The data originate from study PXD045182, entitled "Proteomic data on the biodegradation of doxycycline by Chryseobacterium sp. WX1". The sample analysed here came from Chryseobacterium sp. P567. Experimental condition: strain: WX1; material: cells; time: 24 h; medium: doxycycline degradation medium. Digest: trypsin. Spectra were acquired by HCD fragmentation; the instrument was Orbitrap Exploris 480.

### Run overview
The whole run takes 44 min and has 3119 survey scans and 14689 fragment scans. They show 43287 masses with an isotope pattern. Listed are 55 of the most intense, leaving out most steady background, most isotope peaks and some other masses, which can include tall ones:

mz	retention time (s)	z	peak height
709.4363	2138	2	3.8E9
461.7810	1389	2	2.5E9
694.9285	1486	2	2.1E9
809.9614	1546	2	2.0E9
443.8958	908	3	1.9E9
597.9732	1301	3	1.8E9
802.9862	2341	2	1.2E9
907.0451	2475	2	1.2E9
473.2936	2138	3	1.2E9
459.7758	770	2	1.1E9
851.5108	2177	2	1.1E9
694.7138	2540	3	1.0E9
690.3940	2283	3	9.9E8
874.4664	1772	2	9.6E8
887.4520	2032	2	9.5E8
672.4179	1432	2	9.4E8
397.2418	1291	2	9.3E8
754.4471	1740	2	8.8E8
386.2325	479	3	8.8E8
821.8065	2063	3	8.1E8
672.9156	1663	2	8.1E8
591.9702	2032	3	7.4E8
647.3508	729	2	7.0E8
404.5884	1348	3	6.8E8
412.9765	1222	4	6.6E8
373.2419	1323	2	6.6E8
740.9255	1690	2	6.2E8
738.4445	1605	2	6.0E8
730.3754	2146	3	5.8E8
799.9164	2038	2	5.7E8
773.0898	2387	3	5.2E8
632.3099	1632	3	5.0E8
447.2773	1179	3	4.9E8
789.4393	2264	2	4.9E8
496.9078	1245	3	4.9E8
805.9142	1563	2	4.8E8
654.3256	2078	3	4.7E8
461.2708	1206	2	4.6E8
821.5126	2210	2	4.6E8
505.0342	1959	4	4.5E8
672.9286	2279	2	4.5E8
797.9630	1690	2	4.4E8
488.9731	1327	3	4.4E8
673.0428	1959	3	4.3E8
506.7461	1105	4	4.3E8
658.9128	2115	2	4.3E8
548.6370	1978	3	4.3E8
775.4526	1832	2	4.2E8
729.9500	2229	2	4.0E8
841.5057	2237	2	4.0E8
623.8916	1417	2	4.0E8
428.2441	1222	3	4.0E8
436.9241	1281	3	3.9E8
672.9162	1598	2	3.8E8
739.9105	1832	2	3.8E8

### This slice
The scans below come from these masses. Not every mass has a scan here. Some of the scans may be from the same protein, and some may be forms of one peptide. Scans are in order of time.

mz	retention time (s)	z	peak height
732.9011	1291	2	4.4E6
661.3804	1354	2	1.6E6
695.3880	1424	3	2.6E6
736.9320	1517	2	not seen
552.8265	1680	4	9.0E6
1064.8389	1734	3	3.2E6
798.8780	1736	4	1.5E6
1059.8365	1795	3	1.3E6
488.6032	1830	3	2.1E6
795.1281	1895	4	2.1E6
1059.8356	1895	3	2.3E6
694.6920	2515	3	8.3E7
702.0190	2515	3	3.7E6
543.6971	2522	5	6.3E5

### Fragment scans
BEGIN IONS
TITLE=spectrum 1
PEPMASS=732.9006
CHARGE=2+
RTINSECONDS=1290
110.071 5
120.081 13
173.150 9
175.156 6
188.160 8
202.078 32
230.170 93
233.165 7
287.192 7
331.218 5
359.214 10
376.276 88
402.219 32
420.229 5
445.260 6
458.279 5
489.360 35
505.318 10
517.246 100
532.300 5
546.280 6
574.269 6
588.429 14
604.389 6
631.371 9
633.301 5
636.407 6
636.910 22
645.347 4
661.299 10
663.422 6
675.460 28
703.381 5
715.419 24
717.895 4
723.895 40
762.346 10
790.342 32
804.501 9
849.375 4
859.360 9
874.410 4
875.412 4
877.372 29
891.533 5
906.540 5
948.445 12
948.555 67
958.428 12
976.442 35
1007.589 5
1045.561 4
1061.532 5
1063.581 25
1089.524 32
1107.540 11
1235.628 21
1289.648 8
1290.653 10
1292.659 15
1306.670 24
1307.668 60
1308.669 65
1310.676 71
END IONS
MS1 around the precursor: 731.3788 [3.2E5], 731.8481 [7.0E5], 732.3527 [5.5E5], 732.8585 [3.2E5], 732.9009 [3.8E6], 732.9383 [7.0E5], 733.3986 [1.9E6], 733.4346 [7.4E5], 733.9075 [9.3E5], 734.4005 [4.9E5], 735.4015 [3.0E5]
Candidates, best first:
* (+229.16)-GN(+0.98)DGSESVLK(+229.16), almost certain, 99%
Labelled peaks: {"230.170": "whole tag", "287.192": "b1+", "376.276": "y1+", "402.219": "b2+", "489.360": "y2+", "517.246": "b3+", "532.300": "y8++", "574.269": "b4+", "588.429": "y3+", "633.301": "a5+", "661.299": "b5+", "675.460": "y4+", "723.895": "precursor-H2O++", "762.346": "a6+", "790.342": "b6+", "804.501": "y5+", "849.375": "a7+", "859.360": "b7-H2O+", "877.372": "b7+", "891.533": "y6+", "948.445": "a8+", "948.555": "y7+", "958.428": "b8-H2O+", "976.442": "b8+", "1061.532": "a9+", "1063.581": "y8+", "1089.524": "b9+"}

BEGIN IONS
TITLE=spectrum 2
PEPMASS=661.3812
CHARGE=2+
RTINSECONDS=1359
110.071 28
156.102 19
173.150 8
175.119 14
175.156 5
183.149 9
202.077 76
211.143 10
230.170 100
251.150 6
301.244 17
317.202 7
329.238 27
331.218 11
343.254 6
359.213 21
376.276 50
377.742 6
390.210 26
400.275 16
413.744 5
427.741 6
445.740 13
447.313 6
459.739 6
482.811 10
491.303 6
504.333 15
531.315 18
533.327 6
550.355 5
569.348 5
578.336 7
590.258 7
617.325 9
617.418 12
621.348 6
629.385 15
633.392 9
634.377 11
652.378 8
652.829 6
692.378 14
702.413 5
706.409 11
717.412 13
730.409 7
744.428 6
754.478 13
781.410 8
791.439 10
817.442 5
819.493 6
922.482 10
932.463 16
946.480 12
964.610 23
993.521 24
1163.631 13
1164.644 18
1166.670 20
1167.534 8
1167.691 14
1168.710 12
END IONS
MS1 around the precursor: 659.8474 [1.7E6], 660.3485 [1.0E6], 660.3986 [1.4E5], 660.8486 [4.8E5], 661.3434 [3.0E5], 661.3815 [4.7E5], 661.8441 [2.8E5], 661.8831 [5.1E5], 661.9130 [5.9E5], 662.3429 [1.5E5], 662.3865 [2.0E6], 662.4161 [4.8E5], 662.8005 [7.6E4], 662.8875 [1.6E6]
Candidates, best first:
* (+229.16)-VAMVNSDK(+229.16), almost certain, 99%
Labelled peaks: {"230.170": "whole tag", "301.244": "a1+", "329.238": "b1+", "376.276": "y1+", "400.275": "b2+", "491.303": "y2+", "531.315": "b3+", "578.336": "y3+", "652.378": "precursor-H2O++", "692.378": "y4+", "744.428": "b5+", "791.439": "y5+", "922.482": "y6+", "946.480": "b7+", "993.521": "y7+"}

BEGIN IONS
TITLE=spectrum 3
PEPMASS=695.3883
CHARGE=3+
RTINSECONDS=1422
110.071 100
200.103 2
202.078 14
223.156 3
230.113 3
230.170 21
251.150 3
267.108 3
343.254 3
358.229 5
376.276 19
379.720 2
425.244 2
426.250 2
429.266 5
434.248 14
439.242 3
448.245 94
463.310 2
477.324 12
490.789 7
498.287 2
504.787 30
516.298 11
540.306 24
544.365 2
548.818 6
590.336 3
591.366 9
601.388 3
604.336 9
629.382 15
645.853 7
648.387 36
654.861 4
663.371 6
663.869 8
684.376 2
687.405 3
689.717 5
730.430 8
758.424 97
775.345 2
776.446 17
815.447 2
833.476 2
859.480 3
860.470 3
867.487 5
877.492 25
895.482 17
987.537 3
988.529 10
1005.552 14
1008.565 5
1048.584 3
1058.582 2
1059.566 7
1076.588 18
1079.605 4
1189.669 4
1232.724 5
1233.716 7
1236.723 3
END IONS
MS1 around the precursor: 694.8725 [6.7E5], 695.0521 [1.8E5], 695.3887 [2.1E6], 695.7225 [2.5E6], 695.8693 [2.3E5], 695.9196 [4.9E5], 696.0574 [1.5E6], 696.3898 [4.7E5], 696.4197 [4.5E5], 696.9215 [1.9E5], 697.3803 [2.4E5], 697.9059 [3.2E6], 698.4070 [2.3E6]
Candidates, best first:
* (+229.16)-QASLEHLAQTQGNTK(+229.16), almost certain, 99%
Labelled peaks: {"110.071": "Imm-H", "200.103": "int AQ", "223.156": "int HL-CO", "230.113": "int QT", "230.170": "whole tag", "251.150": "int HL", "267.108": "int EH", "358.229": "b1+", "376.276": "y1+", "379.720": "y5-H2O++", "429.266": "b2+", "448.245": "b6++", "477.324": "y2+", "498.287": "b3-H2O+", "504.787": "b7++", "516.298": "b3+", "540.306": "b8++", "591.366": "y3+", "601.388": "a4+", "604.336": "b9++", "629.382": "b4+", "645.853": "b10-H2O++", "648.387": "y4+", "654.861": "b10++", "663.869": "y10++", "689.717": "precursor-NH3+++", "730.430": "a5+", "758.424": "b5+", "776.446": "y5+", "859.480": "y6-H2O+", "860.470": "y6-NH3+", "867.487": "a6+", "877.492": "y6+", "895.482": "b6+", "987.537": "y7-H2O+", "988.529": "y7-NH3+", "1005.552": "y7+", "1008.565": "b7+", "1058.582": "y8-H2O+", "1059.566": "y8-NH3+", "1076.588": "y8+", "1079.605": "b8+", "1189.669": "y9+"}

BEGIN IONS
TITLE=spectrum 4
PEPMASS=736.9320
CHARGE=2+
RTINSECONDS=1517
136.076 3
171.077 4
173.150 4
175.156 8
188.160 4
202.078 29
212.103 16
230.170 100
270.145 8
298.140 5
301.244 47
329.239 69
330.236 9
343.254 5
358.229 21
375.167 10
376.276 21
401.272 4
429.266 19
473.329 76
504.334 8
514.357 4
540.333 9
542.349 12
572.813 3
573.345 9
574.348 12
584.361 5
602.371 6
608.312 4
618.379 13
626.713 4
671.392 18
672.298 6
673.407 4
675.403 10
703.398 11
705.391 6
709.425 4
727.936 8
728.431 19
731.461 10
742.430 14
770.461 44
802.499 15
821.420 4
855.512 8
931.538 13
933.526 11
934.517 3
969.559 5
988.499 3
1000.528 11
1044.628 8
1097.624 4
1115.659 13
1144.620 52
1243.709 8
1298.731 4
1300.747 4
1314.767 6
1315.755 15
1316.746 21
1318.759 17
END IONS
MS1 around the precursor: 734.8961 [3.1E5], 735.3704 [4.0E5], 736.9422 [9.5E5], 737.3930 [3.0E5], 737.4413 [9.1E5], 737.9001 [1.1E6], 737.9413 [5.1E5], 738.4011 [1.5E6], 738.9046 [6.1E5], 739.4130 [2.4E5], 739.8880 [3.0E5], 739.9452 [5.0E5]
Candidates, best first:
* (+229.16)-VPNYPAEPK(+229.16), almost certain, 99%
Labelled peaks: {"136.076": "Imm-Y", "212.103": "int PN", "230.170": "whole tag", "298.140": "int PAE", "301.244": "a1+", "329.239": "b1+", "375.167": "int PNY", "376.276": "y1+", "473.329": "y2+", "540.333": "b3+", "572.813": "y8++", "584.361": "y3-H2O+", "602.371": "y3+", "672.298": "int PNYPAE", "673.407": "y4+", "675.403": "a4+", "703.398": "b4+", "770.461": "y5+", "933.526": "y6+", "1000.528": "b7+", "1144.620": "y8+"}

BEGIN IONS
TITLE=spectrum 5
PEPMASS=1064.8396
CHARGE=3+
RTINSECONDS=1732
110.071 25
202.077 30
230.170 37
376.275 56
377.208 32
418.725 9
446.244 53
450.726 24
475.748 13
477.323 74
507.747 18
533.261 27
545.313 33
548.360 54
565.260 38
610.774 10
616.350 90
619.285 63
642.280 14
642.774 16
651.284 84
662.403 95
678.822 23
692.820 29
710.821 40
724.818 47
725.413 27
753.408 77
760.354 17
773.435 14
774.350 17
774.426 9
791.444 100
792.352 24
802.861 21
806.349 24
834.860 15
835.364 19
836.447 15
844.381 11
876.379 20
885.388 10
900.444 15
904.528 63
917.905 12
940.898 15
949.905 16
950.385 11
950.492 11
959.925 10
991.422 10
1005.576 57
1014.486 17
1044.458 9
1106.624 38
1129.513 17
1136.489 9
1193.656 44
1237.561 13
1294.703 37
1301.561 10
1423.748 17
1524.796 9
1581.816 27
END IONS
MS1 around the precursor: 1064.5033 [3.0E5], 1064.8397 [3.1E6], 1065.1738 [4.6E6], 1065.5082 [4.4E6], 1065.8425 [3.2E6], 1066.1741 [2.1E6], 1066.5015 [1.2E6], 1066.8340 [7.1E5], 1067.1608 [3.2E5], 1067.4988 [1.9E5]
Candidates, best first:
* (+229.16)-TDVAHM(+15.99)NN(+0.98)GDFYGTETSTTLENATK(+229.16), almost certain, 99%
Labelled peaks: {"110.071": "Imm-H", "230.170": "whole tag", "376.275": "y1+", "377.208": "b5++", "446.244": "b2+", "450.726": "b6++", "477.323": "y2+", "507.747": "b7++", "545.313": "b3+", "548.360": "y3+", "565.260": "b8++", "616.350": "b4+", "642.280": "b10-H2O++", "642.774": "b10-NH3++", "651.284": "b10++", "662.403": "y4+", "724.818": "b11++", "725.413": "a5+", "753.408": "b5+", "773.435": "y5-H2O+", "774.426": "y5-NH3+", "791.444": "y5+", "806.349": "b12++", "834.860": "b13++", "835.364": "b13++ isotope", "836.447": "b6-CH4SO+", "876.379": "b14-H2O++", "885.388": "b14++", "900.444": "b6+", "904.528": "y6+", "940.898": "b15-H2O++", "949.905": "b15++", "950.492": "b7-CH4SO+", "991.422": "b16-H2O++", "1005.576": "y7+", "1014.486": "b7+", "1106.624": "y8+", "1129.513": "b8+", "1136.489": "b19-NH3++", "1193.656": "y9+", "1237.561": "b10-CH4SO+", "1294.703": "y10+", "1301.561": "b10+", "1423.748": "y11+", "1524.796": "y12+", "1581.816": "y13+"}

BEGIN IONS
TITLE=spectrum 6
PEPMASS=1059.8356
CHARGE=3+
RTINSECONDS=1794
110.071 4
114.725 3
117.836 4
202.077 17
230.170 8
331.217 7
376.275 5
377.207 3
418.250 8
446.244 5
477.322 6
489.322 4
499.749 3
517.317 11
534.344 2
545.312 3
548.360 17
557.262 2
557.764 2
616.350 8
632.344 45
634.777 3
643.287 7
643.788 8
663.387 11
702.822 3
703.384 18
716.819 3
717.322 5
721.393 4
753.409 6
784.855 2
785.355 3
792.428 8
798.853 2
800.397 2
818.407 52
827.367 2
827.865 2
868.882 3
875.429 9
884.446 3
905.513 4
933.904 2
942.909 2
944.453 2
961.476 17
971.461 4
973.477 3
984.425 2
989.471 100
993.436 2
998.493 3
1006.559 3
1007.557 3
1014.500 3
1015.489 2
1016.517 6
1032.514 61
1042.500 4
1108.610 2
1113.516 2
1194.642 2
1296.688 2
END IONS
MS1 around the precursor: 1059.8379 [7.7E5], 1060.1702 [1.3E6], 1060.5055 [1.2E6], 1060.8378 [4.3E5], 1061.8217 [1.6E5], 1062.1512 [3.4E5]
Relative to scan 5, this peptide measures about 15.01 Da lighter. Shared peaks include scan 5's b2+, b3+, b4+, b5+, b5++, y1+, y2+ and y3+.
Candidates, best first:
* (+229.16)-TDVAHMNN(+0.98)GDFYGTETSTTLEN(+0.98)ATK(+229.16), almost certain, 99%
Labelled peaks: {"110.071": "Imm-H", "230.170": "whole tag", "331.217": "b1+", "376.275": "y1+", "377.207": "b5++", "418.250": "a2+", "446.244": "b2+", "477.322": "y2+", "499.749": "b7++", "517.317": "a3+", "545.312": "b3+", "548.360": "y3+", "557.262": "b8++", "557.764": "b8++ isotope", "616.350": "b4+", "634.777": "b10-NH3++", "643.287": "b10++", "643.788": "b10++ isotope", "663.387": "y4+", "716.819": "b11++", "753.409": "b5+", "792.428": "y5+", "868.882": "b14-NH3++", "884.446": "b6+", "905.513": "y6+", "998.493": "b7+", "1006.559": "y7+", "1007.557": "y7+ isotope", "1113.516": "b8+", "1194.642": "y9+"}

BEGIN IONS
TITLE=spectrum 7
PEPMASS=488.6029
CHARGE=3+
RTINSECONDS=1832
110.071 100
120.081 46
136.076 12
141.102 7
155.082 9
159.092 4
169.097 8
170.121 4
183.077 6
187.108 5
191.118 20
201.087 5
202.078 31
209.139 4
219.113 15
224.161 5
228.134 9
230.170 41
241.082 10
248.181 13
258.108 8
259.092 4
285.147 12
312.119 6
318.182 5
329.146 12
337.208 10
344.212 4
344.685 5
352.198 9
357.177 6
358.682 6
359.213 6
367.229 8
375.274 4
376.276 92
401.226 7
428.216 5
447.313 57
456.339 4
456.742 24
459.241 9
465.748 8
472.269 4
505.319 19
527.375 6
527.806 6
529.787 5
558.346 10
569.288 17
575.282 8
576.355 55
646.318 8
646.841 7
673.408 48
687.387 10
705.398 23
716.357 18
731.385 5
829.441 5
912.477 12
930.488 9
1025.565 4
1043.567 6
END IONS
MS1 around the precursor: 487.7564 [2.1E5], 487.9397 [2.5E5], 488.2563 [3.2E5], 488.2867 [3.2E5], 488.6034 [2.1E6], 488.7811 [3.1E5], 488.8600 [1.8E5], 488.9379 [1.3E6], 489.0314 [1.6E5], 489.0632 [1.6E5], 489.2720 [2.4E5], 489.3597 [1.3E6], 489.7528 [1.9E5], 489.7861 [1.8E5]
Candidates, best first:
* AFVQEAIEEAK(+229.16), almost certain, 99%
Labelled peaks: {"120.081": "Imm-F", "191.118": "a2+", "219.113": "b2+", "224.161": "y2++", "230.170": "whole tag", "318.182": "b3+", "329.146": "int QEA", "357.177": "int VQE", "376.276": "y1+", "428.216": "int VQEA", "447.313": "y2+", "558.346": "y3-H2O+", "575.282": "b5+", "576.355": "y3+", "646.318": "b6+", "687.387": "y4-H2O+", "705.398": "y4+"}

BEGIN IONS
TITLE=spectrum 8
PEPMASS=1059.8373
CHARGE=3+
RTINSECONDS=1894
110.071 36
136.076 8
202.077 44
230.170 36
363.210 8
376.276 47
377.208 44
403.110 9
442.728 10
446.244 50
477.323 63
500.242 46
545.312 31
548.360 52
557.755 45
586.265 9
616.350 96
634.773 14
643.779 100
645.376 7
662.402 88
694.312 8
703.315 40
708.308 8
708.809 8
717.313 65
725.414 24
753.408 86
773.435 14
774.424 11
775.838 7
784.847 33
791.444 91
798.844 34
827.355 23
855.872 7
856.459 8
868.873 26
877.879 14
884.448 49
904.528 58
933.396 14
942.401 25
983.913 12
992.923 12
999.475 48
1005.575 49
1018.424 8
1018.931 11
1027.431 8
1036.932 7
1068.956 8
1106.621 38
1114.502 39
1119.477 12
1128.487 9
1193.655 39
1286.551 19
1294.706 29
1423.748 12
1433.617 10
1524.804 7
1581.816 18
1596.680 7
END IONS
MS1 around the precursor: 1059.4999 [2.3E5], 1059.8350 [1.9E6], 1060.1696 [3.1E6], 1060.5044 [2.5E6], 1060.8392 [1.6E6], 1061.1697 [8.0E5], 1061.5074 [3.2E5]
Same precursor as scan 6, but 2 min later. A modification may sit on another residue here, which would move the fragments between the two sites. Shared peaks include scan 6's b3+, b4+, b5+, b5++, b6+, y1+, y2+ and y3+.
Candidates, best first:
* (+229.16)-TDVAHMN(+0.98)N(+0.98)GDFYGTETSTTLENATK(+229.16), almost certain, 99%
Labelled peaks: {"110.071": "Imm-H", "136.076": "Imm-Y", "230.170": "whole tag", "376.276": "y1+", "377.208": "b5++", "403.110": "int N(+0.98)N(+0.98)GD", "442.728": "b6++", "446.244": "b2+", "477.323": "y2+", "500.242": "b7++", "545.312": "b3+", "548.360": "y3+", "557.755": "b8++", "586.265": "b9++", "616.350": "b4+", "634.773": "b10-H2O++", "643.779": "b10++", "645.376": "y4-NH3+", "662.402": "y4+", "708.308": "b11-H2O++", "708.809": "b11-H2O++ isotope", "717.313": "b11++", "725.414": "a5+", "753.408": "b5+", "773.435": "y5-H2O+", "774.424": "y5-NH3+", "791.444": "y5+", "798.844": "b12++", "827.355": "b13++", "856.459": "a6+", "868.873": "b14-H2O++", "877.879": "b14++", "884.448": "b6+", "904.528": "y6+", "933.396": "b15-H2O++", "942.401": "b15++", "983.913": "b16-H2O++", "992.923": "b16++", "999.475": "b7+", "1005.575": "y7+", "1027.431": "b17-H2O++", "1106.621": "y8+", "1114.502": "b8+", "1128.487": "b19-H2O++", "1193.655": "y9+", "1286.551": "b10+", "1294.706": "y10+", "1423.748": "y11+", "1433.617": "b11+", "1524.804": "y12+", "1581.816": "y13+", "1596.680": "b12+"}

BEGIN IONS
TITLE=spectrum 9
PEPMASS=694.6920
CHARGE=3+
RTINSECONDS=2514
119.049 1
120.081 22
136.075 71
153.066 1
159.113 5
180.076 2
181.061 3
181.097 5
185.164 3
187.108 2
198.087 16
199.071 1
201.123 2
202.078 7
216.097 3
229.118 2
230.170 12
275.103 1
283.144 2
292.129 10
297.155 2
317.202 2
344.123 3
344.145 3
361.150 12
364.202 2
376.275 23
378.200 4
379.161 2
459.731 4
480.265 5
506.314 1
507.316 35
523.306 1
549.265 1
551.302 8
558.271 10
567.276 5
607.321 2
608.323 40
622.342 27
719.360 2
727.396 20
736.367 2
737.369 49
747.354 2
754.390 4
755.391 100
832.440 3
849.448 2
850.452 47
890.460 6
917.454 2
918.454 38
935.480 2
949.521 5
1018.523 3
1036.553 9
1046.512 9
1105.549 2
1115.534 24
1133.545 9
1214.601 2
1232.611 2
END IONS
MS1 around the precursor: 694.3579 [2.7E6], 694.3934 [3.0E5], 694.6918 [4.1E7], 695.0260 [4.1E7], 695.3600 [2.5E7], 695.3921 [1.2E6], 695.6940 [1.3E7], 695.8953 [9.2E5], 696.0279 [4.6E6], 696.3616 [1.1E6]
Candidates, best first:
* (+229.16)-SYAGFYQSVIDDMK(+229.16), almost certain, 99%
Labelled peaks: {"120.081": "Imm-F", "136.075": "Imm-Y", "159.113": "int SV-CO", "187.108": "int SV", "198.087": "int QS-H2O", "201.123": "int ID-CO", "216.097": "int QS", "229.118": "int ID", "230.170": "whole tag", "292.129": "int YQ", "317.202": "b1+", "344.145": "int IDD", "361.150": "int YQS-H2O", "376.275": "y1+", "379.161": "int YQS", "480.265": "b2+", "507.316": "y2+", "523.306": "a3+", "551.302": "b3+", "608.323": "b4+", "622.342": "y3+", "719.360": "y4-H2O+", "727.396": "a5+", "737.369": "y4+", "755.391": "b5+", "832.440": "y5-H2O+", "850.452": "y5+", "890.460": "a6+", "918.454": "b6+", "949.521": "y6+", "1018.523": "a7+", "1036.553": "y7+", "1046.512": "b7+", "1105.549": "a8+", "1115.534": "b8-H2O+", "1133.545": "b8+", "1214.601": "b9-H2O+", "1232.611": "b9+"}

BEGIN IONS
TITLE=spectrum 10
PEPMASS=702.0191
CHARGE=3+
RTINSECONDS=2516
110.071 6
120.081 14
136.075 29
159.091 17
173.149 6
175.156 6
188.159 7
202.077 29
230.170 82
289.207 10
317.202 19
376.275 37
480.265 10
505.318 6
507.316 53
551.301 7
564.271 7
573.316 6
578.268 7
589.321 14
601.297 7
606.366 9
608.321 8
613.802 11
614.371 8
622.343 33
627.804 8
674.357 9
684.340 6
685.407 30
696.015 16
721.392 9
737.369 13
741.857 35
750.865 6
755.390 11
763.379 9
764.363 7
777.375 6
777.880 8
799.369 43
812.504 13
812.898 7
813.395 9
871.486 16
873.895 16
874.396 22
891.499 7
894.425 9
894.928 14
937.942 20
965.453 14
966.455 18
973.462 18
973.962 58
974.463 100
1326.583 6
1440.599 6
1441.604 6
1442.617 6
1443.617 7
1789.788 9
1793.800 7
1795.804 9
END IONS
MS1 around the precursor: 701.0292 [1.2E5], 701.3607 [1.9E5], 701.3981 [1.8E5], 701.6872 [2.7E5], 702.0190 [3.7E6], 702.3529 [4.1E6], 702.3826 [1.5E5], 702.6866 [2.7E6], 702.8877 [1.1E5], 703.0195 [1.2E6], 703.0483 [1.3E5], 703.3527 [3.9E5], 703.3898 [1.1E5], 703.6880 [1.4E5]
Compared with scan 9, this peptide measures about 21.98 Da heavier. The peaks in common include scan 9's b1+, b2+, b3+, b4+, b5+, y1+, y2+ and y3+.
Candidates, best first:
* (+229.16)-SYAGFYQSVIDDMK(+229.16) + a sodium ion in place of a proton (+21.982 Da) (site open), highly likely, 90%
Labelled peaks: {"120.081": "Imm-F", "136.075": "Imm-Y", "230.170": "whole tag", "289.207": "a1+", "317.202": "b1+", "376.275": "y1+", "480.265": "b2+", "507.316": "y2+", "551.301": "b3+", "608.321": "b4+", "622.343": "y3+", "696.015": "precursor-H2O+++", "755.390": "b5+", "777.375": "y11++", "777.880": "y11++ isotope", "812.898": "y12++", "813.395": "y12++ isotope", "894.425": "y13++", "894.928": "y13++ isotope"}

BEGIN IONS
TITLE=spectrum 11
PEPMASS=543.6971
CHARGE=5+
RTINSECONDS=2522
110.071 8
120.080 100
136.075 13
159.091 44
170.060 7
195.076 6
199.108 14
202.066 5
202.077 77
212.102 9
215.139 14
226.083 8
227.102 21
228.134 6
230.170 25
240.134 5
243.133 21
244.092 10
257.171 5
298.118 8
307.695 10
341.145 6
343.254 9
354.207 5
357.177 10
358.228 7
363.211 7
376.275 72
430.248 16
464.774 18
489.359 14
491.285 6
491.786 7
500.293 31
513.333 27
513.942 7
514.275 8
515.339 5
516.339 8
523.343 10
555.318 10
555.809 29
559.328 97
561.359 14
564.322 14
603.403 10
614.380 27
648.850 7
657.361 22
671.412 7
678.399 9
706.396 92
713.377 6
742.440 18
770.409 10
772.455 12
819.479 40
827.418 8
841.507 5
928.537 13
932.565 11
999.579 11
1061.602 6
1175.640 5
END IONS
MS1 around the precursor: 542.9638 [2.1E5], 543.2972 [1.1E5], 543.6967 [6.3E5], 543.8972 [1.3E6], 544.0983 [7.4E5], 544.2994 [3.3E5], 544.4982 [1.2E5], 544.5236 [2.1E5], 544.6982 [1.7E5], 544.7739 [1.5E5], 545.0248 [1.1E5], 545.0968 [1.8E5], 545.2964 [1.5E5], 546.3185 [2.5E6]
Candidates, best first:
* (+229.16)-ITDFILENPEWQASVQTHK(+229.16), almost certain, 99%
Labelled peaks: {"110.071": "Imm-H", "120.080": "Imm-F", "159.091": "Imm-W", "199.108": "int PE-CO", "212.102": "int NP", "215.139": "int LE-CO", "226.083": "int EN-H2O", "227.102": "int PE", "228.134": "int VQ", "230.170": "whole tag", "243.133": "int LE", "244.092": "int EN", "257.171": "y2++", "307.695": "y3++", "341.145": "int ENP", "343.254": "b1+", "357.177": "int LEN", "363.211": "y4-NH3++", "376.275": "y1+", "464.774": "y6++", "491.285": "y7-H2O++", "491.786": "y7-H2O++ isotope", "500.293": "y7++", "513.333": "y2+", "513.942": "y11+++", "514.275": "y11+++ isotope", "555.318": "y8-H2O++", "555.809": "y8-NH3++", "559.328": "b3+", "564.322": "y8++", "614.380": "y3+", "648.850": "y9-NH3++", "657.361": "y9++", "678.399": "a4+", "706.396": "b4+", "742.440": "y4+", "770.409": "y11++", "819.479": "b5+", "841.507": "y5+", "928.537": "y6+", "932.565": "b6+", "999.579": "y7+", "1061.602": "b7+", "1175.640": "b8+"}

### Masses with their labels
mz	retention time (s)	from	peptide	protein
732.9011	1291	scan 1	(+229.16)-GN(+0.98)DGSESVLK(+229.16)	a variant or close relative of Isocitrate dehydrogenase [NADP] (A0A0N0IXX7)
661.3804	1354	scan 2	(+229.16)-VAMVNSDK(+229.16)	Isocitrate dehydrogenase [NADP] (A0A0N0IXX7)
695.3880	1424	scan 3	(+229.16)-QASLEHLAQTQGNTK(+229.16)	Isocitrate dehydrogenase [NADP] (A0A0N0IXX7)
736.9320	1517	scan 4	(+229.16)-VPNYPAEPK(+229.16)	Isocitrate dehydrogenase [NADP] (A0A0N0IXX7)
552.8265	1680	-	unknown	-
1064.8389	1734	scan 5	(+229.16)-TDVAHM(+15.99)NN(+0.98)GDFYGTETSTTLENATK(+229.16)	Isocitrate dehydrogenase [NADP] (A0A0N0IXX7)
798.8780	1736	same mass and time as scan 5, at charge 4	(+229.16)-TDVAHM(+15.99)NN(+0.98)GDFYGTETSTTLENATK(+229.16)	Isocitrate dehydrogenase [NADP] (A0A0N0IXX7)
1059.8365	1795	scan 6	(+229.16)-TDVAHMNN(+0.98)GDFYGTETSTTLEN(+0.98)ATK(+229.16)	Isocitrate dehydrogenase [NADP] (A0A0N0IXX7)
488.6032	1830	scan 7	AFVQEAIEEAK(+229.16)	Isocitrate dehydrogenase [NADP] (A0A0N0IXX7)
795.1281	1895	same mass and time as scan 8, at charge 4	(+229.16)-TDVAHMN(+0.98)N(+0.98)GDFYGTETSTTLENATK(+229.16)	Isocitrate dehydrogenase [NADP] (A0A0N0IXX7)
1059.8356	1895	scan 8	(+229.16)-TDVAHMN(+0.98)N(+0.98)GDFYGTETSTTLENATK(+229.16)	Isocitrate dehydrogenase [NADP] (A0A0N0IXX7)
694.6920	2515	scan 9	(+229.16)-SYAGFYQSVIDDMK(+229.16)	Isocitrate dehydrogenase [NADP] (A0A0N0IXX7)
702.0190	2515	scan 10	(+229.16)-SYAGFYQSVIDDMK(+229.16) and a sodium ion in place of a proton (+21.982 Da), position not fixed by the fragments	Isocitrate dehydrogenase [NADP] (A0A0N0IXX7)
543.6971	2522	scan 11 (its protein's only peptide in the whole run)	(+229.16)-ITDFILENPEWQASVQTHK(+229.16)	queE (rests on one peptide)

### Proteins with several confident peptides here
- Scans 1, 2, 3, 4, 5, 6, 7, 8, 9 and 10: 7 peptides of Isocitrate dehydrogenase [NADP] (AOB46_01205, A0A0N0IXX7, Chryseobacterium indologenes) or of its close relatives.